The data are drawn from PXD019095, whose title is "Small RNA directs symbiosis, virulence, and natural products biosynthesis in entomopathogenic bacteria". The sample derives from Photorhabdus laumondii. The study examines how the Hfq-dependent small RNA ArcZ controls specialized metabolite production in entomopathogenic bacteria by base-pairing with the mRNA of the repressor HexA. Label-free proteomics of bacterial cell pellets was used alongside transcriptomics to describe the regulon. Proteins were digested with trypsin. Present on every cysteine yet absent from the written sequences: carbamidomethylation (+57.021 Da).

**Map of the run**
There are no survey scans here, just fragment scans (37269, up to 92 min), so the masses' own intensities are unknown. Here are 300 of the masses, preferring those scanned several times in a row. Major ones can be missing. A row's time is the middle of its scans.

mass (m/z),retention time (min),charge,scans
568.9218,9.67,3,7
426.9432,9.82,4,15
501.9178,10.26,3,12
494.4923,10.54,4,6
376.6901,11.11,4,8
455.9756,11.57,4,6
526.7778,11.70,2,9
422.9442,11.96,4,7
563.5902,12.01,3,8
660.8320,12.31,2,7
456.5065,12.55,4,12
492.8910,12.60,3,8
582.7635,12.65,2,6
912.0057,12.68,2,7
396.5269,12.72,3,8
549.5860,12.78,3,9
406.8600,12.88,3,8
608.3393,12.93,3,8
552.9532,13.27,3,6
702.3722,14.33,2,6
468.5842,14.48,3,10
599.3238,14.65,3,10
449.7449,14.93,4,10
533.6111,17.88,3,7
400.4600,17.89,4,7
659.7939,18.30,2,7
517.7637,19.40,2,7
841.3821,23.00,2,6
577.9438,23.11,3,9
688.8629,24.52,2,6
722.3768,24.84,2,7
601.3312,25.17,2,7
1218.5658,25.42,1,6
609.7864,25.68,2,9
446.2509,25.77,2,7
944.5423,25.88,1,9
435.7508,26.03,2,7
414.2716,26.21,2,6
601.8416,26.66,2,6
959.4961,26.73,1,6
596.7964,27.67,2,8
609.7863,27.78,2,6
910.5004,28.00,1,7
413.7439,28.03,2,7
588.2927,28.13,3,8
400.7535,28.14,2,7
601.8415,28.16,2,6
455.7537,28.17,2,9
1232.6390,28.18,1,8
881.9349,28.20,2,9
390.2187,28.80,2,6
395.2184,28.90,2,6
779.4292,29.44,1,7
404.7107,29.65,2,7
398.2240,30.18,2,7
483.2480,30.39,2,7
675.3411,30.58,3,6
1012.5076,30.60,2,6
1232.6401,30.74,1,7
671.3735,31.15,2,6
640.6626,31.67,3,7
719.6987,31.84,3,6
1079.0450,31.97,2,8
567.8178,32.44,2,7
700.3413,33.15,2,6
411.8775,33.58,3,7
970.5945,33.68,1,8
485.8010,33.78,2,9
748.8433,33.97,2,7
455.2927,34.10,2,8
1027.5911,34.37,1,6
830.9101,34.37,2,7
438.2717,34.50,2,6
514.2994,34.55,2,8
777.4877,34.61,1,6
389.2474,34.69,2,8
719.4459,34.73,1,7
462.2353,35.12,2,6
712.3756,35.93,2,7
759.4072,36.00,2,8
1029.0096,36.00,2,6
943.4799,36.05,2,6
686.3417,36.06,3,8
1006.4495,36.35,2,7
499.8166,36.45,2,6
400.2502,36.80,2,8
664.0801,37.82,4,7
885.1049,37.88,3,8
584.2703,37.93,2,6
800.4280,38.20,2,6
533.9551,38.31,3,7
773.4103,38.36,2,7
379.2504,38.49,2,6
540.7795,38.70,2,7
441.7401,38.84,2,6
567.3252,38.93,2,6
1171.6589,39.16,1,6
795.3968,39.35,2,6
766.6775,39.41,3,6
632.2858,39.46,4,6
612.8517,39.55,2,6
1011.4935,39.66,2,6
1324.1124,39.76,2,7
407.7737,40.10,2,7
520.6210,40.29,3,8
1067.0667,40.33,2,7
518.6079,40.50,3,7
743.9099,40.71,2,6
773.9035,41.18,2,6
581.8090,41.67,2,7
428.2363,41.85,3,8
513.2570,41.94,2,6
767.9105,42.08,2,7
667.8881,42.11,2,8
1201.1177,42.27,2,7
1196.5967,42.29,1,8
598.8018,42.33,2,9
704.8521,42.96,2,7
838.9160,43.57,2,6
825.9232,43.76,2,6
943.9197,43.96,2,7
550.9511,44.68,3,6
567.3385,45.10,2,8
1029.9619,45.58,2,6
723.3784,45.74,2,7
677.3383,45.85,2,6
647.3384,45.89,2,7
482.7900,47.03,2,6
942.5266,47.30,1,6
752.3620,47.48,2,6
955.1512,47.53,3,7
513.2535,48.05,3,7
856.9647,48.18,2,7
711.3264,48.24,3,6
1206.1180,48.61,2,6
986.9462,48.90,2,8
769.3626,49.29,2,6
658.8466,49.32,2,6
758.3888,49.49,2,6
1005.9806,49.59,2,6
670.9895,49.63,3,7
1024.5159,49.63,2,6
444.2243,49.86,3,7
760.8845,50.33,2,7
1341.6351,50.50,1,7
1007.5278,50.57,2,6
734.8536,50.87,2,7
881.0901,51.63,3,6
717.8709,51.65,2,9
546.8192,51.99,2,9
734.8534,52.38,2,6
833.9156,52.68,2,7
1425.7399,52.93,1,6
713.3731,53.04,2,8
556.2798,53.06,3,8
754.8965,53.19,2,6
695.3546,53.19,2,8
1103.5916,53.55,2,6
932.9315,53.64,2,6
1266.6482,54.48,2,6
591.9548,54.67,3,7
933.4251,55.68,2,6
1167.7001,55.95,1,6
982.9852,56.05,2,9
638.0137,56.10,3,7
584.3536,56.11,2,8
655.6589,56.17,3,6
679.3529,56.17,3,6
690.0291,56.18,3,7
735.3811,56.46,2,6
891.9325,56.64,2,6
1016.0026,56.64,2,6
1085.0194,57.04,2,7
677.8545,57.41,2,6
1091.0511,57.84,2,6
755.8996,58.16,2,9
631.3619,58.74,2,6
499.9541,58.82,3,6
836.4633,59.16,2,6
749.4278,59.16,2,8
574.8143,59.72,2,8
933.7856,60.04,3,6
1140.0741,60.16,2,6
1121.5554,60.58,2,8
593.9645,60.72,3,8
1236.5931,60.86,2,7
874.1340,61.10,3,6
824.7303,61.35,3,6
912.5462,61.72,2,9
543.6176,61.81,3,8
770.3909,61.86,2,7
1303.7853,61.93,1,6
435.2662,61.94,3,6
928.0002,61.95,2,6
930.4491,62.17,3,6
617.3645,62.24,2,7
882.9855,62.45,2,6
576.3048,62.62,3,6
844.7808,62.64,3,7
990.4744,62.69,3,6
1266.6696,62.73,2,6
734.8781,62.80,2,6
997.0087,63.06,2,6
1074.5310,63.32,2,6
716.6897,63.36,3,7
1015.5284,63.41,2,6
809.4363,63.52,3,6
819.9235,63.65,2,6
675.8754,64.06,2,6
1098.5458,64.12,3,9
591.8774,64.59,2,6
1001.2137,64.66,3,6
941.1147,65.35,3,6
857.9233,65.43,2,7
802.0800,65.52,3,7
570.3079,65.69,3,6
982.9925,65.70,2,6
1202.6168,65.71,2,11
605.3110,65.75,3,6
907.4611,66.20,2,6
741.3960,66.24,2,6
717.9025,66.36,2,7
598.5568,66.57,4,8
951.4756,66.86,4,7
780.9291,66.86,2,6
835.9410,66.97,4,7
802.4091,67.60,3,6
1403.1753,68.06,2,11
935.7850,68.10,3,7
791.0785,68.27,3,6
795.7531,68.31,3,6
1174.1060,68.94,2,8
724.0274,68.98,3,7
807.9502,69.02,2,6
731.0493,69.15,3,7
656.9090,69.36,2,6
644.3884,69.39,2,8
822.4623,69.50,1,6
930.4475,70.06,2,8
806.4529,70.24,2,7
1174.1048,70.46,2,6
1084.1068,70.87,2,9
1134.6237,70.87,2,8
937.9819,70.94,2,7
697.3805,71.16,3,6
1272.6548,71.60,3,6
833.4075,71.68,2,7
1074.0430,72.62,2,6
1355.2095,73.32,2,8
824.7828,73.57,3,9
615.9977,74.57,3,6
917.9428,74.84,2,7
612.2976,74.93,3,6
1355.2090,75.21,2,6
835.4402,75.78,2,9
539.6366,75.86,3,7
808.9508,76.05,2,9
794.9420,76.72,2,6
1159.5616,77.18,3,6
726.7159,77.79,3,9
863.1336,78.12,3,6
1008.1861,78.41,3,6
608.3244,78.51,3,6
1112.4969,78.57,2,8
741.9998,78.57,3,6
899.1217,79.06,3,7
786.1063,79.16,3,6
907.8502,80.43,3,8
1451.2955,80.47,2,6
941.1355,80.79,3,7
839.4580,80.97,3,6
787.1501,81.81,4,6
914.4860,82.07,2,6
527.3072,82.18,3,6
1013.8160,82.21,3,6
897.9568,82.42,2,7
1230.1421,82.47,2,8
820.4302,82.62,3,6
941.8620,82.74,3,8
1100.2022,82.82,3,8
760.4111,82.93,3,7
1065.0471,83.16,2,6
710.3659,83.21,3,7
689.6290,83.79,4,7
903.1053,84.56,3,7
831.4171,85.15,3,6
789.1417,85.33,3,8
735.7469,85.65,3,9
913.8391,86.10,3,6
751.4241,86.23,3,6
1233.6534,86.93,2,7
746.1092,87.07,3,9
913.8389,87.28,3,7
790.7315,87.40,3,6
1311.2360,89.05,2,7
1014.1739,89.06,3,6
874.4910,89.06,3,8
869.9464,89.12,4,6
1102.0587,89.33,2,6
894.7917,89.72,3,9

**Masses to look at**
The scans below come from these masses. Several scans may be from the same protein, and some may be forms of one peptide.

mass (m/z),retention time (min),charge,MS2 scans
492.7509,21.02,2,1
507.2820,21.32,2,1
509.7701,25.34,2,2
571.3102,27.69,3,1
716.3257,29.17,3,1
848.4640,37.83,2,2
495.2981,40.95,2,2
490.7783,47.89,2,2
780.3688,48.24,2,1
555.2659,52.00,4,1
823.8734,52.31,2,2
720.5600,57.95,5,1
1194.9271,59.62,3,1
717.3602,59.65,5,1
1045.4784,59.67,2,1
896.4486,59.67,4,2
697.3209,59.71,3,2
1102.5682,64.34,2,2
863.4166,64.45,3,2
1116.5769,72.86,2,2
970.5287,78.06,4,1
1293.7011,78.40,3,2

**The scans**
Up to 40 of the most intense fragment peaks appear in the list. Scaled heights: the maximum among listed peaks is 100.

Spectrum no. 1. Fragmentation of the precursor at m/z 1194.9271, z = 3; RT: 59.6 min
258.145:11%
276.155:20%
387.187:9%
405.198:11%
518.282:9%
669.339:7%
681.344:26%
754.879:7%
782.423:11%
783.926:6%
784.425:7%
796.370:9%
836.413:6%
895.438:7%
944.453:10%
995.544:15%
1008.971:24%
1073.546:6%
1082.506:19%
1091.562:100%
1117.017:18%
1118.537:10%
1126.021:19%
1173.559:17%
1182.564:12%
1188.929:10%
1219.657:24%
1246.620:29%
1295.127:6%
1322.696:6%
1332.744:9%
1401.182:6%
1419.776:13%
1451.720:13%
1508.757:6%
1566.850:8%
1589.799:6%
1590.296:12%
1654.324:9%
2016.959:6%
Peak assignments:
  276.155 y2 +EK
  405.198 y3 +E
  518.282 y4 +L
  681.344 y5 +Y
  796.370 y6 +D
  895.438 y7 +V
  1091.562 y9 +PV
  1219.657 y10 +K
  1332.744 y11 +L
  1419.776 y12 +S
  1566.850 y13 +F
  783.926 y13++
  1401.182 y24++
  669.339 b6
  782.423 b7 +L
  995.544 b9 +GR
  1322.696 b12 +PTE
  1508.757 b14 +GE
  754.879 b14++
  836.413 b15++ +Y
  944.453 b17++ +SE
  1008.971 b18++ +E
  1082.506 b19++ +F
  1126.021 b20++ +S
  1182.564 b21++ +L
  1246.620 b22++ +K
  1295.127 b23++ +P
  1451.720 b26++ +VVD
  1589.799 b28++ +YL
  1654.324 b29++ +E
  258.145 y2-H2O
  387.187 y3-H2O
  1073.546 y9-H2O
  1117.017 b20-H2O++
  1173.559 b21-H2O++
  1188.929 parent-H2O+++
  784.425 y13++ 13C
  1590.296 b28++ 13C
Peptide call: VMITSHLGRPTEGEYSEEFSLKPVVDYLEEK 0.99

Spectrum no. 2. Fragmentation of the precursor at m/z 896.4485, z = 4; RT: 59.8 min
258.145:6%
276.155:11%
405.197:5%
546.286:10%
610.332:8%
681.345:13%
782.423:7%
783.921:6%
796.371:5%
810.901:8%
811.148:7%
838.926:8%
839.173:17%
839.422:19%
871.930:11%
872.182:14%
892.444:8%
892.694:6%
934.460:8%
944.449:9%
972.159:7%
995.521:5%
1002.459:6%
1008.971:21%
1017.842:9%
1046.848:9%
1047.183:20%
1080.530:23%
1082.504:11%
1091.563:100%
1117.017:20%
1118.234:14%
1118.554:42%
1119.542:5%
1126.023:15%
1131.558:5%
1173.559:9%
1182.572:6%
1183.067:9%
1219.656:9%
Same neutral mass as scan 1, at another charge and at about the same time. Shared peaks include that scan's b21++, y2, y3, y5, y6, y9, y10 and y13++.
Peak assignments:
  276.155 y2 +EK
  405.197 y3 +E
  681.345 y5 +YL
  796.371 y6 +D
  1091.563 y9 +PVV
  546.286 y9++
  1219.656 y10 +K
  610.332 y10++
  783.921 y13++ +FSL
  934.460 y24+++
  972.159 y25+++ +L
  1017.842 y26+++ +H
  1046.848 y27+++ +S
  1080.530 y28+++ +T
  1118.234 y29+++ +I
  838.926 y29++++
  782.423 b7
  944.449 b17++
  1008.971 b18++ +E
  1082.504 b19++ +F
  1126.023 b20++ +S
  1182.572 b21++ +L
  258.145 y2-H2O
  1117.017 b20-H2O++
  1173.559 b21-H2O++
  839.173 y29++++ 13C
  839.422 y29++++ 13C2
  1047.183 y27+++ 13C
  1118.554 y29+++ 13C
  1183.067 b21++ 13C
Peptide call: VMITSHLGRPTEGEYSEEFSLKPVVDYLEEK 0.99

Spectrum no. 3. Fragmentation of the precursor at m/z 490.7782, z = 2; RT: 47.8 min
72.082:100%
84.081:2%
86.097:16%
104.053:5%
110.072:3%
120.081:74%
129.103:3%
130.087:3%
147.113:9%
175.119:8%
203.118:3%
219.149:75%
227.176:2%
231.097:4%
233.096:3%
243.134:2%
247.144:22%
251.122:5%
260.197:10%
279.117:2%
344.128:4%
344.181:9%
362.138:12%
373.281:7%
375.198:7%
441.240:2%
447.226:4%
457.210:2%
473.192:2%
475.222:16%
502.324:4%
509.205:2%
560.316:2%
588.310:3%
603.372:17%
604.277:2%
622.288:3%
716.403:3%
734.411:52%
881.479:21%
Peak assignments:
  147.113 y1 +K
  260.197 y2 +I
  373.281 y3 +L
  502.324 y4 +E
  603.372 y5 +T
  734.411 y6 +M
  881.479 y7 +F
  441.240 y7++
  247.144 b2 +VF
  129.103 y1-H2O
  130.087 y1-NH3
  716.403 y6-H2O
  219.149 a2
  227.176 LI internal
  231.097 TE internal
  233.096 MT internal
  243.134 EL internal
  251.122 FM-CO internal
  279.117 FM internal
  344.128 MTE-H2O internal
  344.181 TEL internal
  362.138 MTE internal
  475.222 MTEL internal
  509.205 FMTE internal
  72.082 imm V
  84.081 imm K-NH3
  86.097 imm L/I
  104.053 imm M
  120.081 imm F
Peptide call: VFMTELIK 0.99

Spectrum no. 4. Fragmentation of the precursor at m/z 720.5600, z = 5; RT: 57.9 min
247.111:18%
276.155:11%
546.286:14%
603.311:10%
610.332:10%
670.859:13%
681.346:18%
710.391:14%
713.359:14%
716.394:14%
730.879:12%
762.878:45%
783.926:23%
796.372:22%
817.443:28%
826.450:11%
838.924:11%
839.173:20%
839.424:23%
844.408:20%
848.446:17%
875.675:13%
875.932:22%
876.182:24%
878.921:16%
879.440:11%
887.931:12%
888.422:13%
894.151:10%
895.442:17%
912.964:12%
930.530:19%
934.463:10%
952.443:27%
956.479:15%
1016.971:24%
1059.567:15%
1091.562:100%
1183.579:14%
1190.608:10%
Against scan 2, the neutral mass is about 16.00 Da heavier. The peaks in common include that scan's y2, y5, y6, y9, y9++, y10++, y13++ and y24+++. Moved by the same mass, divided by the ion's charge: scan 2's b17++ to 952.443, b18++ to 1016.971.
Peak assignments:
  276.155 y2 +EK
  681.346 y5 +YLE
  796.372 y6 +D
  895.442 y7 +V
  1091.562 y9 +PV
  546.286 y9++
  610.332 y10++ +K
  710.391 y12++ +SL
  783.926 y13++ +F
  848.446 y14++ +E
  912.964 y15++ +E
  956.479 y16++ +S
  934.463 y24+++
  247.111 b2 +VM[Oxidation]
  762.878 b14++
  844.408 b15++ +Y
  887.931 b16++ +S
  952.443 b17++ +E
  1016.971 b18++ +E
  878.921 b16-H2O++
  888.422 b16++ 13C
Peptide call: VM[Oxidation]ITSHLGRPTEGEYSEEFSLKPVVDYLEEK 0.90

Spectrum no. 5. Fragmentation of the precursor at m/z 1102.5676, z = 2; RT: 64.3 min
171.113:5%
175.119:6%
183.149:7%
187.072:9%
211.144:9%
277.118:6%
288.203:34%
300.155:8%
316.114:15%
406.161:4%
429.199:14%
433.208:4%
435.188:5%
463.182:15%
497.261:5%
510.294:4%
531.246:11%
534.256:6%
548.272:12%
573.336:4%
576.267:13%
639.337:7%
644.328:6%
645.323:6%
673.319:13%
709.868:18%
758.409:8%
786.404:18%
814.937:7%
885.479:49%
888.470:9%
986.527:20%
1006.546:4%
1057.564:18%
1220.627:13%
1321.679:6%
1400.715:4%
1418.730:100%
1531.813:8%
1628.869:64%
Peak assignments:
  175.119 y1 +R
  288.203 y2 +L
  573.336 y5 +GLD
  885.479 y9
  986.527 y10 +T
  1057.564 y11 +A
  1220.627 y12 +Y
  1321.679 y13 +T
  1418.730 y14 +P
  709.868 y14++
  1531.813 y15 +L
  1628.869 y16 +P
  814.937 y16++
  888.470 y17++ +F
  171.113 b2 +IG
  300.155 b3 +E
  429.199 b4 +E
  576.267 b5 +F
  673.319 b6 +P
  786.404 b7 +L
  1400.715 y14-H2O
  548.272 a5
  645.323 a6
  758.409 a7
  183.149 PL-CO internal
  187.072 GE internal
  211.144 PL internal
  277.118 EF internal
  316.114 GEE internal
  406.161 EEF internal
  433.208 PTYA internal
  463.182 GEEF internal
  534.256 PTYAT internal
Peptide call: IGEEFPLPTYATPGSAGLDLR 0.99

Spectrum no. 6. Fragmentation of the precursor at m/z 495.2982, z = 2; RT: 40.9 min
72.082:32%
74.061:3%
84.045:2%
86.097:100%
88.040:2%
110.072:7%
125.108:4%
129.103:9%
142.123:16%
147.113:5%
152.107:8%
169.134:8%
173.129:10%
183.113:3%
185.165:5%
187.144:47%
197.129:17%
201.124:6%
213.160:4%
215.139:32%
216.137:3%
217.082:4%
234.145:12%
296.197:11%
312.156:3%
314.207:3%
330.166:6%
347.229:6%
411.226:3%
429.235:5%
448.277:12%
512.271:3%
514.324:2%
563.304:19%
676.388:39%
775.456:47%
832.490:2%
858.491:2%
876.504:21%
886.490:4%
Peak assignments:
  147.113 y1 +K
  234.145 y2 +S
  347.229 y3 +L
  448.277 y4 +T
  563.304 y5 +D
  676.388 y6 +L
  775.456 y7 +V
  876.504 y8 +T
  215.139 b2 +LT
  314.207 b3 +V
  129.103 y1-H2O
  216.137 y2-H2O
  858.491 y8-H2O
  197.129 b2-H2O
  296.197 b3-H2O
  187.144 a2
  173.129 TV-CO internal
  183.113 TV-H2O internal
  185.165 VL-CO internal
  201.124 TV internal
  213.160 VL internal
  217.082 DT internal
  312.156 LDT-H2O internal
  330.166 LDT internal
  429.235 TVLD internal
  72.082 imm V
  74.061 imm T
  86.097 imm L/I
  88.040 imm D
Peptide call: LTVLDTLSK 0.99

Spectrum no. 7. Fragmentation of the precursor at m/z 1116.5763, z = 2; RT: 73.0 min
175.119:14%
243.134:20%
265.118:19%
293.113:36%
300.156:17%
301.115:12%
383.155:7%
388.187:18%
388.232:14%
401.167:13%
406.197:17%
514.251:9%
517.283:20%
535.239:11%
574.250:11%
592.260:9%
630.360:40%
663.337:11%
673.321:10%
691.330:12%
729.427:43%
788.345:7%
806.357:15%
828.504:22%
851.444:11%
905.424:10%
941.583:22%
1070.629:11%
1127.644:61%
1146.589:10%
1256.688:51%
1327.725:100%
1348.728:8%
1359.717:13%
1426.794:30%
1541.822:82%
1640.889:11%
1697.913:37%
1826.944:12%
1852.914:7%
Peak assignments:
  175.119 y1 +R
  388.232 y3 +NV
  630.360 y5 +LE
  729.427 y6 +V
  828.504 y7 +V
  941.583 y8 +L
  1070.629 y9 +E
  1127.644 y10 +G
  1256.688 y11 +E
  1327.725 y12 +A
  1426.794 y13 +V
  1541.822 y14 +D
  1640.889 y15 +V
  1697.913 y16 +G
  1826.944 y17 +E
  293.113 b2 +EY
  406.197 b3 +L
  535.239 b4 +E
  592.260 b5 +G
  691.330 b6 +V
  806.357 b7 +D
  905.424 b8 +V
  388.187 b3-H2O
  574.250 b5-H2O
  673.321 b6-H2O
  788.345 b7-H2O
  265.118 a2
  663.337 a6
  243.134 LE internal
  300.156 LEG internal
  401.167 EGVD internal
Peptide call: EYLEGVDVAEGELVVLENVR 0.99

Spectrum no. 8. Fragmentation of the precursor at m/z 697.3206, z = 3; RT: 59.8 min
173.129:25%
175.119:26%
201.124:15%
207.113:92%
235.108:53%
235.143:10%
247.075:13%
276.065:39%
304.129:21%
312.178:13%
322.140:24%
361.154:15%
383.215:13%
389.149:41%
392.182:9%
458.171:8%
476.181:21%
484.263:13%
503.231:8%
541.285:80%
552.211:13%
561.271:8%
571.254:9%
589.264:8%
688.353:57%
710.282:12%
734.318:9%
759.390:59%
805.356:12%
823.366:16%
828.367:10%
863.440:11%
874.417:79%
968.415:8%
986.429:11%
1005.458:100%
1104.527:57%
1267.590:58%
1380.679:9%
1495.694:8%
Peak assignments:
  175.119 y1 +R
  312.178 y2 +H
  383.215 y3 +A
  484.263 y4 +T
  541.285 y5 +G
  688.353 y6 +F
  759.390 y7 +A
  874.417 y8 +D
  1005.458 y9 +M
  503.231 y9++
  1104.527 y10 +V
  1267.590 y11 +Y
  1380.679 y12 +I
  1495.694 y13 +D
  828.367 y14++ +C
  235.108 b2 +YA
  322.140 b3 +S
  710.282 b6 +LCD
  823.366 b7 +I
  986.429 b8 +Y
  304.129 b3-H2O
  805.356 b7-H2O
  968.415 b8-H2O
  207.113 a2
  173.129 SL-CO internal
  201.124 SL internal
  247.075 MD internal
  276.065 CD internal
  361.154 SLC internal
  389.149 LCD internal
  392.182 DIY internal
  476.181 SLCD internal
  552.211 CDIY internal
Peptide call: YASLCDIYVMDAFGTAHR 0.99

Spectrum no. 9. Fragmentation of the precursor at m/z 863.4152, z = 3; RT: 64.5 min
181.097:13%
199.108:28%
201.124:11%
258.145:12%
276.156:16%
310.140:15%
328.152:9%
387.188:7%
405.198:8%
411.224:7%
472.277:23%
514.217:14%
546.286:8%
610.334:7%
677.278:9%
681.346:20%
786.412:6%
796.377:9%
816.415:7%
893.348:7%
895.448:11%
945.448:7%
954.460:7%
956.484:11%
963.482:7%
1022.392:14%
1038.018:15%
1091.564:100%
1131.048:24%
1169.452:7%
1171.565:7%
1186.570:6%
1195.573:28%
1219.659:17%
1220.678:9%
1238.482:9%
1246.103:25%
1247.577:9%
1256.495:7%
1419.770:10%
Against scan 1, the neutral mass is about 994.54 Da lighter. The peaks in common include that scan's y2, y3, y5, y6, y7, y9, y10 and y12. Shifted by that mass, divided by the ion's charge: scan 1's b12 to 328.152 (b3 here), b14 to 514.217 (b5 here), b26++ to 954.460 (b17++ here).
Peak assignments:
  276.156 y2 +EK
  405.198 y3 +E
  681.346 y5 +YL
  796.377 y6 +D
  895.448 y7 +V
  1091.564 y9 +PV
  546.286 y9++
  1219.659 y10 +K
  610.334 y10++
  1419.770 y12 +SL
  956.484 y16++
  1038.018 y17++ +Y
  1131.048 y19++ +GE
  1195.573 y20++ +E
  1246.103 y21++ +T
  199.108 b2 +PT
  328.152 b3 +E
  514.217 b5 +GE
  677.278 b6 +Y
  893.348 b8 +SE
  1022.392 b9 +E
  1169.452 b10 +F
  1256.495 b11 +S
  954.460 b17++
  258.145 y2-H2O
  387.188 y3-H2O
  1186.570 y20-H2O++
  181.097 b2-H2O
  310.140 b3-H2O
  1238.482 b11-H2O
  945.448 b17-H2O++
  201.124 SL internal
  411.224 PVVD internal
  1220.678 y10 13C
Peptide call: PTEGEYSEEFSLKPVVDYLEEK 0.99

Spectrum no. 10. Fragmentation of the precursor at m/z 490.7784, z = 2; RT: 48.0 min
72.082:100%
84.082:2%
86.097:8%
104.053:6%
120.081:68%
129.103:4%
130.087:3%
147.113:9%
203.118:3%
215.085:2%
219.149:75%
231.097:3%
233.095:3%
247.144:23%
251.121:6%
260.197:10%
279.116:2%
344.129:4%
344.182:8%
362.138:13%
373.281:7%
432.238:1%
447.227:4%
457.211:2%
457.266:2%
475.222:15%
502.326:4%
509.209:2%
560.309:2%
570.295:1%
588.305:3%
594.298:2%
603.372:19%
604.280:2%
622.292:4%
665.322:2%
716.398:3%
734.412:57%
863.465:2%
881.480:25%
Same precursor as scan 3 and at about the same time. Recurring here: scan 3's b2, y1, y2, y3, y4, y5, y6 and y7.
Peak assignments:
  147.113 y1 +K
  260.197 y2 +I
  373.281 y3 +L
  502.326 y4 +E
  603.372 y5 +T
  734.412 y6 +M
  881.480 y7 +F
  247.144 b2 +VF
  129.103 y1-H2O
  130.087 y1-NH3
  716.398 y6-H2O
  863.465 y7-H2O
  432.238 y7-H2O++
  219.149 a2
  215.085 MT-H2O internal
  231.097 TE internal
  233.095 MT internal
  251.121 FM-CO internal
  279.116 FM internal
  344.129 MTE-H2O internal
  344.182 TEL internal
  362.138 MTE internal
  457.266 TELI internal
  475.222 MTEL internal
  509.209 FMTE internal
  72.082 imm V
  84.082 imm K-NH3
  86.097 imm L/I
  104.053 imm M
  120.081 imm F
Peptide call: VFMTELIK 0.99

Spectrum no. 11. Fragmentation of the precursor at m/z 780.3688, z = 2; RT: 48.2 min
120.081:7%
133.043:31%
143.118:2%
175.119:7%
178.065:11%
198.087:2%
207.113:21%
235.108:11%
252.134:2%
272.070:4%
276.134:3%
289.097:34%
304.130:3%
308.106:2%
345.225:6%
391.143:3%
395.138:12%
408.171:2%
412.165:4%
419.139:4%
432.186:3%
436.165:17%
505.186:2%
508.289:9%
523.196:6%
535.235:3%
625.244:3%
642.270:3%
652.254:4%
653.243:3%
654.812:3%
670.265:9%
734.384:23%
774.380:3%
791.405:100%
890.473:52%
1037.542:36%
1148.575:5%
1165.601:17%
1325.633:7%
Peak assignments:
  175.119 y1 +R
  345.225 y3 +GL
  508.289 y4 +Y
  734.384 y6 +PE
  791.405 y7 +G
  890.473 y8 +V
  1037.542 y9 +F
  1165.601 y10 +Q
  1325.633 y11 +C
  235.108 b2 +SF
  395.138 b3 +C
  523.196 b4 +Q
  670.265 b5 +F
  774.380 y7-NH3
  1148.575 y10-NH3
  654.812 y11-NH3++
  505.186 b4-H2O
  652.254 b5-H2O
  653.243 b5-NH3
  207.113 a2
  642.270 a5
  276.134 QF internal
  289.097 CQ internal
  308.106 FC internal
  436.165 FCQ internal
  535.235 CQFV internal
  120.081 imm F
  133.043 imm C(cam)
Peptide call: SFCQFVGPEYGLR 0.99

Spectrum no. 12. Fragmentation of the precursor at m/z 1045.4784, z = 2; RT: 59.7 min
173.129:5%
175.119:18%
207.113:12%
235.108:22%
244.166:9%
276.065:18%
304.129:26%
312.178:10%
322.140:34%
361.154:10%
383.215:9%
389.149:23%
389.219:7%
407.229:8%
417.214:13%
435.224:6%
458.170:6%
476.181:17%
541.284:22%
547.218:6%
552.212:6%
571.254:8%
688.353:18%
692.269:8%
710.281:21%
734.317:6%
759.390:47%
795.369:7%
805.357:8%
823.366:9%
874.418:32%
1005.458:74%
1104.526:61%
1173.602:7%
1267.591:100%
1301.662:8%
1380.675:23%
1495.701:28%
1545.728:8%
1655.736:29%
The same neutral mass as scan 8, in a different charge state and at about the same time. The peaks in common include scan 8's y6, y7, y8, y9, y10, y11, y12 and y13.
Peak assignments:
  175.119 y1 +R
  312.178 y2 +H
  383.215 y3 +A
  541.284 y5 +GT
  688.353 y6 +F
  759.390 y7 +A
  874.418 y8 +D
  1005.458 y9 +M
  1104.526 y10 +V
  1267.591 y11 +Y
  1380.675 y12 +I
  1495.701 y13 +D
  1655.736 y14 +C
  235.108 b2 +YA
  322.140 b3 +S
  435.224 b4 +L
  710.281 b6 +CD
  823.366 b7 +I
  304.129 b3-H2O
  417.214 b4-H2O
  692.269 b6-H2O
  805.357 b7-H2O
  207.113 a2
  407.229 a4
  795.369 a7
  276.065 CD internal
  361.154 SLC internal
  389.149 LCD internal
  476.181 SLCD internal
  552.212 CDIY internal
Peptide call: YASLCDIYVMDAFGTAHR 0.99

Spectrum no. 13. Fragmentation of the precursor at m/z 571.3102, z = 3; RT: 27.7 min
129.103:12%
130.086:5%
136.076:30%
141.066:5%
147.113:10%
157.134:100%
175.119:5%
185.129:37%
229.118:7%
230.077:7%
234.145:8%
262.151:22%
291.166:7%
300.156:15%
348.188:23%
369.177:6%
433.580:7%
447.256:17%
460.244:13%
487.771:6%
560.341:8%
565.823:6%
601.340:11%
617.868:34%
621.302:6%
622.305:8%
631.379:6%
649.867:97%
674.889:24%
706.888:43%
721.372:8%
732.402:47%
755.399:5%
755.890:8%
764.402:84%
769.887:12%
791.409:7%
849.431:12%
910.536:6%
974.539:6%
Peak assignments:
  147.113 y1 +K
  234.145 y2 +S
  291.166 y3 +G
  348.188 y4 +G
  447.256 y5 +V
  560.341 y6 +I
  631.379 y7 +A
  974.539 y10 +PM[Oxidation]V
  487.771 y10++
  565.823 y11++ +R
  601.340 y12++ +A
  649.867 y13++ +P
  706.888 y14++ +N
  764.402 y15++ +D
  185.129 b2 +AL
  300.156 b3 +D
  129.103 y1-H2O
  130.086 y1-NH3
  910.536 y10-CH4SO
  617.868 y13-CH4SO++
  674.889 y14-CH4SO++
  732.402 y15-CH4SO++
  755.399 y15-H2O++
  755.890 y15-NH3++
  157.134 a2
  229.118 LD internal
  230.077 DN internal
Peptide call: ALDNPARPM[Oxidation]VAIVGGSK 0.99

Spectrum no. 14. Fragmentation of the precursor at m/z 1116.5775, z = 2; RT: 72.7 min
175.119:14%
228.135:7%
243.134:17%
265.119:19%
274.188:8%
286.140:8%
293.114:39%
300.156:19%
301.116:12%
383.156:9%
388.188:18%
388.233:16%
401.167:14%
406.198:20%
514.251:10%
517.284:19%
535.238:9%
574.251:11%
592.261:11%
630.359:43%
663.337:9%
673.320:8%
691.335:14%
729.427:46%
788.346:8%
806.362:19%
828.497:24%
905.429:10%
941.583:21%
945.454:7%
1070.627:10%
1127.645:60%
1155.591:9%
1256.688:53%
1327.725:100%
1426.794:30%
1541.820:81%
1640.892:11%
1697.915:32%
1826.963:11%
Same precursor as scan 7 and at about the same time. Shared peaks include scan 7's y10, y11, y12, y13, y14, y15, y16 and y17.
Peak assignments:
  175.119 y1 +R
  274.188 y2 +V
  388.233 y3 +N
  630.359 y5 +LE
  729.427 y6 +V
  828.497 y7 +V
  941.583 y8 +L
  1070.627 y9 +E
  1127.645 y10 +G
  1256.688 y11 +E
  1327.725 y12 +A
  1426.794 y13 +V
  1541.820 y14 +D
  1640.892 y15 +V
  1697.915 y16 +G
  1826.963 y17 +E
  293.114 b2 +EY
  406.198 b3 +L
  535.238 b4 +E
  592.261 b5 +G
  691.335 b6 +V
  806.362 b7 +D
  905.429 b8 +V
  388.188 b3-H2O
  574.251 b5-H2O
  673.320 b6-H2O
  788.346 b7-H2O
  265.119 a2
  663.337 a6
  243.134 LE internal
  286.140 EGV internal
  300.156 LEG internal
  401.167 EGVD internal
Peptide call: EYLEGVDVAEGELVVLENVR 0.99

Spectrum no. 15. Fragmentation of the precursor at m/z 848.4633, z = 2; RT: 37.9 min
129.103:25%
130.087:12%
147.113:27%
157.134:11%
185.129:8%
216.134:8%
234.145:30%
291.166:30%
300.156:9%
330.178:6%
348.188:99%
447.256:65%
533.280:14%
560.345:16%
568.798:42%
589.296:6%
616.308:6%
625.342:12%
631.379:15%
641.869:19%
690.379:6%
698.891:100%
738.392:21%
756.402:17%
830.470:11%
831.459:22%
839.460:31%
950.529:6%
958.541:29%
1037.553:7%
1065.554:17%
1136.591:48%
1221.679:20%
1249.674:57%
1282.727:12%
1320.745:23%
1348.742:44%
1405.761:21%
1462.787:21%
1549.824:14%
Against scan 13, this peptide measures about 16.00 Da lighter. The peaks in common include that scan's b3, y1, y2, y3, y4, y5, y6 and y7. Moved by the same mass, divided by the ion's charge: that scan's y10 to 958.541, y13++ to 641.869, y14++ to 698.891, y15++ to 756.402.
Peak assignments:
  147.113 y1 +K
  234.145 y2 +S
  291.166 y3 +G
  348.188 y4 +G
  447.256 y5 +V
  560.345 y6 +I
  631.379 y7 +A
  958.541 y10 +PMV
  1282.727 y13 +PAR
  641.869 y13++
  698.891 y14++ +N
  756.402 y15++ +D
  185.129 b2 +AL
  300.156 b3 +D
  738.392 b7
  1065.554 b10 +PMV
  533.280 b10++
  1136.591 b11 +A
  568.798 b11++
  1249.674 b12 +I
  625.342 b12++
  1348.742 b13 +V
  1405.761 b14 +G
  1462.787 b15 +G
  1549.824 b16 +S
  129.103 y1-H2O
  130.087 y1-NH3
  216.134 y2-H2O
  330.178 y4-H2O
  690.379 y14-NH3++
  157.134 a2
  1037.553 a10
  1221.679 a12
  1320.745 a13
  839.460 parent-H2O++
Peptide call: ALDNPARPMVAIVGGSK 0.99

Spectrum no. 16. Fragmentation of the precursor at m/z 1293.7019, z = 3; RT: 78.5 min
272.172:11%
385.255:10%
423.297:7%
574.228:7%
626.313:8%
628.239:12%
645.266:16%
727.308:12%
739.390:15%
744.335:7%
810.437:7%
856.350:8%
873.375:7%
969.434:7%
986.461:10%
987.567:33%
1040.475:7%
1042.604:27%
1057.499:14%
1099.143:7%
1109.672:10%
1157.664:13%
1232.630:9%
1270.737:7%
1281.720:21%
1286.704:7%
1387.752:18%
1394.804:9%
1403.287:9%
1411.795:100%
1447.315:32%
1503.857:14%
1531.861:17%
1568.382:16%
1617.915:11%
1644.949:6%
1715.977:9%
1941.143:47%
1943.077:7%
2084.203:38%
Peak assignments:
  272.172 y2 +PR
  385.255 y3 +L
  1109.672 y10
  1281.720 y12 +GD
  1394.804 y13 +I
  1531.861 y14 +H
  1644.949 y15 +I
  1715.977 y16 +A
  2084.203 y20
  1042.604 y20++
  1099.143 y21++ +L
  1270.737 y24++ +TEL
  1411.795 y27++ +PGQ
  1447.315 y28++ +A
  1503.857 y29++ +L
  1568.382 y30++ +E
  1617.915 y31++ +V
  574.228 b5
  645.266 b6 +A
  744.335 b7 +V
  873.375 b8 +E
  986.461 b9 +L
  1057.499 b10 +A
  1403.287 y27-NH3++
  628.239 b6-NH3
  727.308 b7-NH3
  856.350 b8-NH3
  969.434 b9-NH3
  1040.475 b10-NH3
  423.297 VILP internal
  626.313 PGQTEL internal
Peptide call: ACLDNAVELAPGQTELLPTGLAIHIGDEQLAAVILPR 0.90

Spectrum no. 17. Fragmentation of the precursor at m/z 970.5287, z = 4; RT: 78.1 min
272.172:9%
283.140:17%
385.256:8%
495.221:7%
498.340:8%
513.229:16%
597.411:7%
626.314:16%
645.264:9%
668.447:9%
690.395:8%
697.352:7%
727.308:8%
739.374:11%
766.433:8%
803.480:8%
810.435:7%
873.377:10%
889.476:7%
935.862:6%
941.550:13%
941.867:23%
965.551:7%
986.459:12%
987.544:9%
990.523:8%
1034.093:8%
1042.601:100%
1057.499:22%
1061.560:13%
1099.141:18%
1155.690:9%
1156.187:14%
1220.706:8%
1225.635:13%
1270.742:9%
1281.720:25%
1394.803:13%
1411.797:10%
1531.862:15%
Same neutral mass as scan 16, at another charge and at about the same time. The peaks in common include scan 16's y3, y12, y13, y14, y20++, y21++, y24++ and y27++.
Peak assignments:
  272.172 y2 +PR
  385.256 y3 +L
  498.340 y4 +I
  597.411 y5 +V
  668.447 y6 +A
  1281.720 y12
  1394.803 y13 +I
  1531.862 y14 +H
  766.433 y14++
  1042.601 y20++
  1099.141 y21++ +L
  1155.690 y22++ +L
  1270.742 y24++ +TE
  1411.797 y27++ +PGQ
  645.264 b6
  873.377 b8 +VE
  986.459 b9 +L
  1057.499 b10 +A
  1034.093 y20-NH3++
  727.308 b7-NH3
  283.140 PGQ internal
  513.229 PGQTE internal
  626.314 PGQTEL internal
  1156.187 y22++ 13C
Peptide call: ACLDNAVELAPGQTELLPTGLAIHIGDEQLAAVILPR 0.90

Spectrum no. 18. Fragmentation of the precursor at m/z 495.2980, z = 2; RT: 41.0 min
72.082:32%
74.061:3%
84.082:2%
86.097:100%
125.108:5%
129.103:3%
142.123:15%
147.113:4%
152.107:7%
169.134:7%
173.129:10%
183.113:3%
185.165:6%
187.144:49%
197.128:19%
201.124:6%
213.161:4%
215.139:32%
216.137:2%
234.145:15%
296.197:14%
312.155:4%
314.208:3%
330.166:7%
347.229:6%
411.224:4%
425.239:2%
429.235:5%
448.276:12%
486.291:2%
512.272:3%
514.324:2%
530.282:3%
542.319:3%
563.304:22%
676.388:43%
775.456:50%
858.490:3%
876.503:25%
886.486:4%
Same precursor as scan 6 and at about the same time. The peaks in common include that scan's y1, y2, y3, y4, y5, y6, y7 and y8.
Peak assignments:
  147.113 y1 +K
  234.145 y2 +S
  347.229 y3 +L
  448.276 y4 +T
  563.304 y5 +D
  676.388 y6 +L
  775.456 y7 +V
  876.503 y8 +T
  215.139 b2 +LT
  314.208 b3 +V
  542.319 b5 +LD
  129.103 y1-H2O
  216.137 y2-H2O
  858.490 y8-H2O
  197.128 b2-H2O
  296.197 b3-H2O
  187.144 a2
  514.324 a5
  486.291 parent-H2O++
  173.129 TV-CO internal
  183.113 TV-H2O internal
  185.165 VL-CO internal
  201.124 TV internal
  213.161 VL internal
  312.155 LDT-H2O internal
  330.166 LDT internal
  429.235 TVLD internal
  72.082 imm V
  74.061 imm T
  84.082 imm K-NH3
  86.097 imm L/I
Peptide call: LTVLDTLSK 0.99

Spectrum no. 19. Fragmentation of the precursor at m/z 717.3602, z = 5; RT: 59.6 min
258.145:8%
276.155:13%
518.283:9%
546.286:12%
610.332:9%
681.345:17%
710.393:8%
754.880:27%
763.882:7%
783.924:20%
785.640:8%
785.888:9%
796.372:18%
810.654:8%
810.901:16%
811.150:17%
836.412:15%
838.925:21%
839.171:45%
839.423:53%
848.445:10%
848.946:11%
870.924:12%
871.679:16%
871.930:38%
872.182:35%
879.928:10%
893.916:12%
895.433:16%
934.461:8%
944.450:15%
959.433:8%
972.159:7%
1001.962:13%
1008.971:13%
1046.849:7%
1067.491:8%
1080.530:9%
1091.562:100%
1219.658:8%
The same neutral mass as scan 2, at another charge and at about the same time. The peaks in common include scan 2's y9++, y10, y10++, y13++, y24+++, y25+++, y27+++ and y28+++.
Peak assignments:
  276.155 y2 +EK
  518.283 y4 +LE
  681.345 y5 +Y
  796.372 y6 +D
  895.433 y7 +V
  1091.562 y9 +PV
  546.286 y9++
  1219.658 y10 +K
  610.332 y10++
  710.393 y12++ +SL
  783.924 y13++ +F
  848.445 y14++ +E
  934.461 y24+++
  972.159 y25+++ +L
  1046.849 y27+++ +SH
  1080.530 y28+++ +T
  754.880 b14++
  836.412 b15++ +Y
  879.928 b16++ +S
  944.450 b17++ +E
  1008.971 b18++ +E
  258.145 y2-H2O
  870.924 b16-H2O++
  848.946 y14++ 13C
Peptide call: VMITSHLGRPTEGEYSEEFSLKPVVDYLEEK 0.99

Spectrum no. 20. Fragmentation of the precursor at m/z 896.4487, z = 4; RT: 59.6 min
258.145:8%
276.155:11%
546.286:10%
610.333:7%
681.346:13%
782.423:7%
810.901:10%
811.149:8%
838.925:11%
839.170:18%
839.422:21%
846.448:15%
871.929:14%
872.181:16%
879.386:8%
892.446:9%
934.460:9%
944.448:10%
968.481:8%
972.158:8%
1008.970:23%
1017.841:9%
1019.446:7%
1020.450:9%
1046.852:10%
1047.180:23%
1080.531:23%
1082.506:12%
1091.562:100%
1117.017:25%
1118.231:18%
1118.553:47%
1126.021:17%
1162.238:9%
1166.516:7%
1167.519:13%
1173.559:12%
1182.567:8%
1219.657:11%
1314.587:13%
The same precursor as scan 2 and at about the same time. Recurring here: scan 2's y10++, y24+++, y25+++, y26+++, y27+++, y28+++, y29+++ and y29++++.
Peak assignments:
  276.155 y2 +EK
  681.346 y5 +YLE
  1091.562 y9
  546.286 y9++
  1219.657 y10 +K
  610.333 y10++
  934.460 y24+++
  972.158 y25+++ +L
  1017.841 y26+++ +H
  1046.852 y27+++ +S
  1080.531 y28+++ +T
  1118.231 y29+++ +I
  838.925 y29++++
  782.423 b7
  944.448 b17++
  1008.970 b18++ +E
  1082.506 b19++ +F
  1126.021 b20++ +S
  1182.567 b21++ +L
  258.145 y2-H2O
  1117.017 b20-H2O++
  1173.559 b21-H2O++
  839.170 y29++++ 13C
  839.422 y29++++ 13C2
  1047.180 y27+++ 13C
  1118.553 y29+++ 13C
Peptide call: VMITSHLGRPTEGEYSEEFSLKPVVDYLEEK 0.99

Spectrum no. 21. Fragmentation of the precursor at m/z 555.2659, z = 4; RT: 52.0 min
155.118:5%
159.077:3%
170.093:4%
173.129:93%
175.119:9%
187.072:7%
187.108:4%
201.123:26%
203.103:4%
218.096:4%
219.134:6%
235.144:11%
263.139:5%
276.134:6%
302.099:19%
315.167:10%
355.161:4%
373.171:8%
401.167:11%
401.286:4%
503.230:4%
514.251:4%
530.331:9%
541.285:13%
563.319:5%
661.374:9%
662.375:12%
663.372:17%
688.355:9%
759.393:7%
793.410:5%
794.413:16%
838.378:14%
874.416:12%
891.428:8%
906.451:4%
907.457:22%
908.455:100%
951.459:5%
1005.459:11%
Relative to scan 12, the neutral mass is about 128.09 Da heavier. Shared peaks include that scan's y1, y5, y6, y7, y8 and y9. Moved by the same mass: scan 12's b4 to 563.319 (b5 here), b6 to 838.378 (b7 here), b7 to 951.459 (b8 here).
Peak assignments:
  175.119 y1 +R
  541.285 y5
  688.355 y6 +F
  759.393 y7 +A
  874.416 y8 +D
  1005.459 y9 +M
  503.230 y9++
  563.319 b5
  838.378 b7 +CD
  951.459 b8 +I
Peptide call: KYASLCDIYVMDAFGTAHR 0.99
Probable second peptide in the scan: TVNMMELIR (2+), giving b2 201.123, b3 315.167, y3 401.286, y4 530.331, y5 661.374, y7 906.451

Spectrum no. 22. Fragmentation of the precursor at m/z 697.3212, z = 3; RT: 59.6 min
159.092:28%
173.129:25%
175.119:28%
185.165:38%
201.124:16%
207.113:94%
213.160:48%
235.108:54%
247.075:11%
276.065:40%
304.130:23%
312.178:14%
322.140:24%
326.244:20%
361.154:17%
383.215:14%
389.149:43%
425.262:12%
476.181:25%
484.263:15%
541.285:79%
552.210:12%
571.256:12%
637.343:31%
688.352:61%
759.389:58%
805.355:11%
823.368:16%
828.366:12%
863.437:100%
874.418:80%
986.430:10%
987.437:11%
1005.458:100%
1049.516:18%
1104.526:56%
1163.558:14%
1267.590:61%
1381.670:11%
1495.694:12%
The same neutral mass as scan 12, at another charge and at about the same time. Shared peaks include scan 12's y5, y6, y7, y8, y9, y10, y11 and y13.
Peak assignments:
  175.119 y1 +R
  312.178 y2 +H
  383.215 y3 +A
  484.263 y4 +T
  541.285 y5 +G
  688.352 y6 +F
  759.389 y7 +A
  874.418 y8 +D
  1005.458 y9 +M
  1104.526 y10 +V
  1267.590 y11 +Y
  1495.694 y13 +DI
  828.366 y14++ +C
  235.108 b2 +YA
  322.140 b3 +S
  823.368 b7
  986.430 b8 +Y
  304.130 b3-H2O
  805.355 b7-H2O
  207.113 a2
  173.129 SL-CO internal
  201.124 SL internal
  247.075 MD internal
  276.065 CD internal
  361.154 SLC internal
  389.149 LCD internal
  476.181 SLCD internal
  552.210 CDIY internal
  987.437 b8 13C
Peptide call: YASLCDIYVMDAFGTAHR 0.99
Probable second peptide in the scan: VLLVQGTAFNWPEPDHLR (3+), giving b2 213.160, b3 326.244, y3 425.262, y5 637.343, y7 863.437, y8 1049.516, y9 1163.558, y11 1381.670

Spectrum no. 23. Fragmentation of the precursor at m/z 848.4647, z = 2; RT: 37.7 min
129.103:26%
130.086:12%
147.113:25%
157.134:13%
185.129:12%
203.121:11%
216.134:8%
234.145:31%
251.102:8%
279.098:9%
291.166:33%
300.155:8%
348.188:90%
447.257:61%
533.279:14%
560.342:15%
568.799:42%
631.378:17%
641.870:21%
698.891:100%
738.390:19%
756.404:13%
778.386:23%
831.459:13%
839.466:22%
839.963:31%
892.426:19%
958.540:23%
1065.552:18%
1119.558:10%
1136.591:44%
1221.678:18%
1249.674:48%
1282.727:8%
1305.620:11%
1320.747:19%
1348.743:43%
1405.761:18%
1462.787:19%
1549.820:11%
Same precursor as scan 15 and at about the same time. The peaks in common include scan 15's y5, y6, y7, y10, y13, y13++, y14++ and y15++.
Peak assignments:
  147.113 y1 +K
  234.145 y2 +S
  291.166 y3 +G
  348.188 y4 +G
  447.257 y5 +V
  560.342 y6 +I
  631.378 y7 +A
  958.540 y10 +PMV
  1282.727 y13 +PAR
  641.870 y13++
  698.891 y14++ +N
  756.404 y15++ +D
  185.129 b2 +AL
  300.155 b3 +D
  738.390 b7
  1065.552 b10 +PMV
  533.279 b10++
  1136.591 b11 +A
  568.799 b11++
  1249.674 b12 +I
  1348.743 b13 +V
  1405.761 b14 +G
  1462.787 b15 +G
  1549.820 b16 +S
  129.103 y1-H2O
  130.086 y1-NH3
  216.134 y2-H2O
  1119.558 b11-NH3
  157.134 a2
  1221.678 a12
  1320.747 a13
  839.466 parent-H2O++
  839.963 parent-H2O++ 13C
Peptide call: ALDNPARPMVAIVGGSK 0.99

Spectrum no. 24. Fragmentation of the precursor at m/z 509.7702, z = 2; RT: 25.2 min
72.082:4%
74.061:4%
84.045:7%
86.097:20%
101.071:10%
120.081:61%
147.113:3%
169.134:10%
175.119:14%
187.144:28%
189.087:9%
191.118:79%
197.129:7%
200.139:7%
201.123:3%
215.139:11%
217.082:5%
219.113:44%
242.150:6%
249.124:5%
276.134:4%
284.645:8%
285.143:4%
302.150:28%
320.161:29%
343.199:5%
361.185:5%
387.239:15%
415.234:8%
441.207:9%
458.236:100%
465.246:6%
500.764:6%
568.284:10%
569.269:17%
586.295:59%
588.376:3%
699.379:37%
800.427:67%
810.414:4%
Peak assignments:
  175.119 y1 +R
  361.185 y3 +GE
  458.236 y4 +P
  586.295 y5 +Q
  699.379 y6 +I
  800.427 y7 +T
  219.113 b2 +AF
  320.161 b3 +T
  441.207 y4-NH3
  568.284 y5-H2O
  569.269 y5-NH3
  284.645 y5-H2O++
  465.246 y8-H2O++
  302.150 b3-H2O
  415.234 b4-H2O
  191.118 a2
  500.764 parent-H2O++
  187.144 TI-CO internal
  197.129 TI-H2O internal
  215.139 TI internal
  242.150 IQ internal
  249.124 FT internal
  343.199 TIQ internal
  74.061 imm T
  84.045 imm E-H2O
  86.097 imm L/I
  101.071 imm Q
  120.081 imm F
  285.143 y5-H2O++ 13C
Peptide call: AFTIQPGER 0.99

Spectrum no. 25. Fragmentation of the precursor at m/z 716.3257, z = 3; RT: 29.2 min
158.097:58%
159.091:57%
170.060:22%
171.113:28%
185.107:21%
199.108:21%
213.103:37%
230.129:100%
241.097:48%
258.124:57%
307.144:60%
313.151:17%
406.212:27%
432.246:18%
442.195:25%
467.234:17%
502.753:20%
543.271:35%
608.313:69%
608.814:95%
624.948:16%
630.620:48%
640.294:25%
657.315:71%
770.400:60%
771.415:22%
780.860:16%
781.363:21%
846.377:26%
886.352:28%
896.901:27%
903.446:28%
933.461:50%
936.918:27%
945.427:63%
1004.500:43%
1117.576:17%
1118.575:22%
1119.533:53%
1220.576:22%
Peak assignments:
  307.144 y2 +CK
  406.212 y3 +V
  543.271 y4 +H
  657.315 y5 +N
  770.400 y6 +I
  933.461 y7 +Y
  467.234 y7++
  1004.500 y8 +A
  502.753 y8++
  1119.533 y9 +D
  1220.576 y10 +T
  846.377 y14++
  896.901 y15++ +T
  945.427 y16++ +P
  630.620 y16+++
  258.124 b2 +WA
  640.294 y5-NH3
  936.918 y16-NH3++
  230.129 a2
  171.113 PT-CO internal
  199.108 PT internal
  313.151 PTN internal
  442.195 PTNE internal
  159.091 imm W
  771.415 y6 13C
Peptide call: WAPTNENNTDAYINHVCK 0.99

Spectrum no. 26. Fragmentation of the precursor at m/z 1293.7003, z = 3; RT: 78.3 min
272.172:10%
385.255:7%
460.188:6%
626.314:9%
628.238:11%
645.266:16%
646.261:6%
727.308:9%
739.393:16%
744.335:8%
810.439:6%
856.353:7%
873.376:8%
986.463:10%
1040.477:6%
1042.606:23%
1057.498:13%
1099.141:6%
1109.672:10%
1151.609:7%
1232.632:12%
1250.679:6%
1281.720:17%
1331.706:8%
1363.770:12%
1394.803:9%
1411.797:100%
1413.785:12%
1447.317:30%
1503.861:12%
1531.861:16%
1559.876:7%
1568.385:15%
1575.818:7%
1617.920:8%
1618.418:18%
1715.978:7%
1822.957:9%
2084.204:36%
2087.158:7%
The same precursor as scan 16 and at about the same time. Shared peaks include that scan's y20, y20++, y21++, y27++, y28++, y29++, y30++ and y31++.
Peak assignments:
  272.172 y2 +PR
  385.255 y3 +L
  1109.672 y10
  1281.720 y12 +GD
  1394.803 y13 +I
  1531.861 y14 +H
  1715.978 y16 +AI
  2084.204 y20
  1042.606 y20++
  1099.141 y21++ +L
  1411.797 y27++
  1447.317 y28++ +A
  1503.861 y29++ +L
  1568.385 y30++ +E
  1617.920 y31++ +V
  460.188 b4
  645.266 b6 +NA
  744.335 b7 +V
  873.376 b8 +E
  986.463 b9 +L
  1057.498 b10 +A
  1559.876 y30-NH3++
  628.238 b6-NH3
  727.308 b7-NH3
  856.353 b8-NH3
  1040.477 b10-NH3
  626.314 PGQTEL internal
  646.261 b6 13C
  1618.418 y31++ 13C
Peptide call: ACLDNAVELAPGQTELLPTGLAIHIGDEQLAAVILPR 0.90

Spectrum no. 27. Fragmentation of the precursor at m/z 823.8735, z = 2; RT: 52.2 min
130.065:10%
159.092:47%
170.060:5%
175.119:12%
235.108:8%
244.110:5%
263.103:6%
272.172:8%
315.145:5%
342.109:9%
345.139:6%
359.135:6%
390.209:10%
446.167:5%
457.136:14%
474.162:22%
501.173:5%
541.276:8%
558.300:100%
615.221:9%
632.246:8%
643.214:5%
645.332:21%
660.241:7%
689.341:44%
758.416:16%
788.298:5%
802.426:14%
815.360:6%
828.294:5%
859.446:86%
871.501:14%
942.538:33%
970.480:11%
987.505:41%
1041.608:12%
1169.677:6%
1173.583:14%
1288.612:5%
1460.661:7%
Peak assignments:
  175.119 y1 +R
  390.209 y3 +SQ
  558.300 y5 +PA
  689.341 y6 +M
  802.426 y7 +L
  859.446 y8 +G
  987.505 y9 +Q
  1173.583 y10 +W
  1288.612 y11 +D
  1460.661 y13 +GD
  244.110 b2 +WG
  359.135 b3 +D
  474.162 b4 +D
  660.241 b5 +W
  788.298 b6 +Q
  541.276 y5-NH3
  970.480 y9-NH3
  828.294 b7-NH3
  446.167 a4
  632.246 a5
  815.360 parent-NH3++
  315.145 WQ internal
  159.092 imm W
Peptide call: WGDDWQGLMPASQR 0.99

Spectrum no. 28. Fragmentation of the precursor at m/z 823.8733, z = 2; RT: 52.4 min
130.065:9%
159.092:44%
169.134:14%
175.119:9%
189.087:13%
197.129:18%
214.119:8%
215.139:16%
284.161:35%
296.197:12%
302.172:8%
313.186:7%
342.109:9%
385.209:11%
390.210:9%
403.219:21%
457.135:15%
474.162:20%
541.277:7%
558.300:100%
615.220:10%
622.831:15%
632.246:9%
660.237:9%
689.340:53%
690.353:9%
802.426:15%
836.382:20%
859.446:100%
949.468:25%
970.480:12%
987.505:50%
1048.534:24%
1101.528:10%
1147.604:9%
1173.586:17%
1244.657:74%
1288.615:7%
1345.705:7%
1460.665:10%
Same precursor as scan 27 and at about the same time. Recurring here: scan 27's y5, y6, y7, y8, y9, y10, y11 and y13.
Peak assignments:
  175.119 y1 +R
  390.210 y3 +SQ
  558.300 y5 +PA
  689.340 y6 +M
  802.426 y7 +L
  859.446 y8 +G
  987.505 y9 +Q
  1173.586 y10 +W
  1288.615 y11 +D
  1460.665 y13 +GD
  474.162 b4
  660.237 b5 +W
  541.277 y5-NH3
  970.480 y9-NH3
  632.246 a5
  159.092 imm W
  690.353 y6 13C
Peptide call: WGDDWQGLMPASQR 0.99
Probable second peptide in the scan: STLTPVVISNMDEIK (2+), giving b2 189.087, b3 302.172, b4 403.219, y7 836.382, y8 949.468, y9 1048.534, y10 1147.604, y11 1244.657, y12 1345.705

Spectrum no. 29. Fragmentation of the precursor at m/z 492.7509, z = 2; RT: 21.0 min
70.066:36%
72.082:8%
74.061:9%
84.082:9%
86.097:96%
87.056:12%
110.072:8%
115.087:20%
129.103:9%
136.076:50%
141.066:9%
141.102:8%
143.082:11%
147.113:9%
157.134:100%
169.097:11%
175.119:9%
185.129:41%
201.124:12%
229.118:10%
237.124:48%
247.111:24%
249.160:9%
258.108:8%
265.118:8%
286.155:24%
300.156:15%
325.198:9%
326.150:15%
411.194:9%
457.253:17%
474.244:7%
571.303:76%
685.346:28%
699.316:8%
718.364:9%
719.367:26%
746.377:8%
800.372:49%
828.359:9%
Relative to scan 15, the neutral mass is about 711.42 Da lighter. The peaks in common include scan 15's b2 and b3. Moved by the same mass, divided by the ion's charge: that scan's y10 to 247.111 (y2 here), y13 to 571.303 (y5 here), y13++ to 286.155 (y5++ here).
Peak assignments:
  247.111 y2 +PM
  571.303 y5 +PAR
  286.155 y5++
  685.346 y6 +N
  800.372 y7 +D
  185.129 b2 +AL
  300.156 b3 +D
  229.118 y4-NH3++
  157.134 a2
  141.102 PA-CO internal
  169.097 PA internal
  325.198 PAR internal
  70.066 imm P
  86.097 imm L/I
  87.056 imm N
Peptide call: ALDNPARPM 0.99

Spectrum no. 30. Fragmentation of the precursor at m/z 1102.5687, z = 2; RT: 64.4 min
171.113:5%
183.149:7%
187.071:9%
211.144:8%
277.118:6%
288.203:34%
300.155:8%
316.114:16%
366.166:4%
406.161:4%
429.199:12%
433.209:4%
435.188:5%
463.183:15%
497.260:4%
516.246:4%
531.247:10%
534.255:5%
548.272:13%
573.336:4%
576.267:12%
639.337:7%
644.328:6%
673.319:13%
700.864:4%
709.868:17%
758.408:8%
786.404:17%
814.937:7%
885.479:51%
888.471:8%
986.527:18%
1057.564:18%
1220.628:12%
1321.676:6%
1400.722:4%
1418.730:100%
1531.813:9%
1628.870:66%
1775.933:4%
The same precursor as scan 5 and at about the same time. Recurring here: scan 5's y12, y13, y14, y14++, y15, y16, y16++ and y17++.
Peak assignments:
  288.203 y2 +LR
  573.336 y5 +GLD
  885.479 y9
  986.527 y10 +T
  1057.564 y11 +A
  1220.628 y12 +Y
  1321.676 y13 +T
  1418.730 y14 +P
  709.868 y14++
  1531.813 y15 +L
  1628.870 y16 +P
  814.937 y16++
  1775.933 y17 +F
  888.471 y17++
  171.113 b2 +IG
  300.155 b3 +E
  429.199 b4 +E
  576.267 b5 +F
  673.319 b6 +P
  786.404 b7 +L
  1400.722 y14-H2O
  700.864 y14-H2O++
  548.272 a5
  758.408 a7
  183.149 PL-CO internal
  187.071 GE internal
  211.144 PL internal
  277.118 EF internal
  316.114 GEE internal
  406.161 EEF internal
  433.209 PTYA internal
  463.183 GEEF internal
  534.255 PTYAT internal
Peptide call: IGEEFPLPTYATPGSAGLDLR 0.99

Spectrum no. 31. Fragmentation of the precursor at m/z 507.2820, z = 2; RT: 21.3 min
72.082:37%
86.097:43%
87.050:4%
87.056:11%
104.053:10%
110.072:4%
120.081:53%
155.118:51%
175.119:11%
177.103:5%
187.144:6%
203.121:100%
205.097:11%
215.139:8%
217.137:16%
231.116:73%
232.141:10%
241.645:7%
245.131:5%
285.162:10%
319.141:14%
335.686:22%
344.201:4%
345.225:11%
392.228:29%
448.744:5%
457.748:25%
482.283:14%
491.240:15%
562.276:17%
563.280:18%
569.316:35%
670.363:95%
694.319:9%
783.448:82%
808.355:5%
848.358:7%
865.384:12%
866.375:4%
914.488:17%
Peak assignments:
  175.119 y1 +R
  232.141 y2 +G
  345.225 y3 +L
  482.283 y4 +H
  241.645 y4++
  569.316 y5 +S
  285.162 y5++
  670.363 y6 +T
  335.686 y6++
  783.448 y7 +I
  392.228 y7++
  914.488 y8 +M
  457.748 y8++
  231.116 b2 +VM
  344.201 b3 +I
  448.744 y8-H2O++
  203.121 a2
  187.144 IT-CO internal
  215.139 IT internal
  217.137 MI-CO internal
  245.131 MI internal
  72.082 imm V
  86.097 imm L/I
  104.053 imm M
  110.072 imm H
Peptide call: VMITSHLGR 0.99

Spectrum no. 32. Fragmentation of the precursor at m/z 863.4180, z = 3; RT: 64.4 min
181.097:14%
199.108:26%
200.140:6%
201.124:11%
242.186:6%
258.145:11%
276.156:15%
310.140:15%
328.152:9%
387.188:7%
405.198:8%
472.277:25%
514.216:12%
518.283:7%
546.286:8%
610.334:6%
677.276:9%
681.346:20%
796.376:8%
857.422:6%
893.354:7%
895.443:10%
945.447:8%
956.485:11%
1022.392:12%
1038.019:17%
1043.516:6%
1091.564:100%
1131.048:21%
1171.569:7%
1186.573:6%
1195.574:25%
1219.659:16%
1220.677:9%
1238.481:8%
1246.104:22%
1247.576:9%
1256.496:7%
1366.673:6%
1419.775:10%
The same precursor as scan 9 and at about the same time. Shared peaks include that scan's y10, y10++, y12, y16++, y17++, y19++, y20++ and y21++.
Peak assignments:
  276.156 y2 +EK
  405.198 y3 +E
  518.283 y4 +L
  681.346 y5 +Y
  796.376 y6 +D
  895.443 y7 +V
  1091.564 y9 +PV
  546.286 y9++
  1219.659 y10 +K
  610.334 y10++
  1419.775 y12 +SL
  956.485 y16++
  1038.019 y17++ +Y
  1131.048 y19++ +GE
  1195.574 y20++ +E
  1246.104 y21++ +T
  199.108 b2 +PT
  328.152 b3 +E
  514.216 b5 +GE
  677.276 b6 +Y
  893.354 b8 +SE
  1022.392 b9 +E
  1256.496 b11 +FS
  258.145 y2-H2O
  387.188 y3-H2O
  1186.573 y20-H2O++
  181.097 b2-H2O
  310.140 b3-H2O
  1238.481 b11-H2O
  945.447 b17-H2O++
  201.124 SL internal
  242.186 LK internal
  1220.677 y10 13C
Peptide call: PTEGEYSEEFSLKPVVDYLEEK 0.99

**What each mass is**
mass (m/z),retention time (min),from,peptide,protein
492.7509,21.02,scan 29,ALDNPARPM,pgk
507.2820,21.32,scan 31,VMITSHLGR,pgk
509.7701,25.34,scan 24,AFTIQPGER,dut
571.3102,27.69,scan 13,ALDNPARPM[Oxidation]VAIVGGSK,pgk
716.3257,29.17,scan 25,WAPTNENNTDAYINHVCK,Structural protein (A0A6L9JGY7)
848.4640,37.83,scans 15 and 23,ALDNPARPMVAIVGGSK,pgk
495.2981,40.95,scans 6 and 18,LTVLDTLSK,pgk
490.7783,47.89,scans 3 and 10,VFMTELIK,Structural protein (A0A6L9JGY7)
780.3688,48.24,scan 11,SFCQFVGPEYGLR,Structural protein (A0A6L9JGY7)
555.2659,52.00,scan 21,KYASLCDIYVMDAFGTAHR,pgk
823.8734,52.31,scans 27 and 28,WGDDWQGLMPASQR,Structural protein (A0A6L9JGY7)
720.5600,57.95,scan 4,VM[Oxidation]ITSHLGRPTEGEYSEEFSLKPVVDYLEEK,pgk
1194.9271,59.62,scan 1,VMITSHLGRPTEGEYSEEFSLKPVVDYLEEK,pgk
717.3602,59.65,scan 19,VMITSHLGRPTEGEYSEEFSLKPVVDYLEEK,pgk
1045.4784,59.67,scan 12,YASLCDIYVMDAFGTAHR,pgk
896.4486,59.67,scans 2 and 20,VMITSHLGRPTEGEYSEEFSLKPVVDYLEEK,pgk
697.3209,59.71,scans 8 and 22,YASLCDIYVMDAFGTAHR,pgk
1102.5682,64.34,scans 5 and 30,IGEEFPLPTYATPGSAGLDLR,dut
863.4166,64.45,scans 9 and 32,PTEGEYSEEFSLKPVVDYLEEK,pgk
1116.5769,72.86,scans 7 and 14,EYLEGVDVAEGELVVLENVR,pgk
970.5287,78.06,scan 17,ACLDNAVELAPGQTELLPTGLAIHIGDEQLAAVILPR,dut
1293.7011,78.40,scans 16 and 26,ACLDNAVELAPGQTELLPTGLAIHIGDEQLAAVILPR,dut

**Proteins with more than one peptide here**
- Scans 1, 2, 4, 6, 7, 8, 9, 12, 13, 14, 15, 18, 19, 20, 21, 22, 23, 29, 31 and 32: 9 peptides of Phosphoglycerate kinase (pgk, Q7N7Z5). These scans cover residues 54-84, 94-113, 128-146, 177-193 and 198-206 of its 387 residues.
- Scans 3, 10, 11, 25, 27 and 28: 4 peptides of Structural protein (GPY51_05720, A0A6L9JGY7). These scans cover residues 15-28, 32-44, 69-86 and 102-109 of its 133 residues.
- Scans 5, 16, 17, 24, 26 and 30: 3 peptides of Deoxyuridine 5'-triphosphate nucleotidohydrolase (dut, Q7MAX3). These scans cover residues 14-71 and 108-116 of its 152 residues.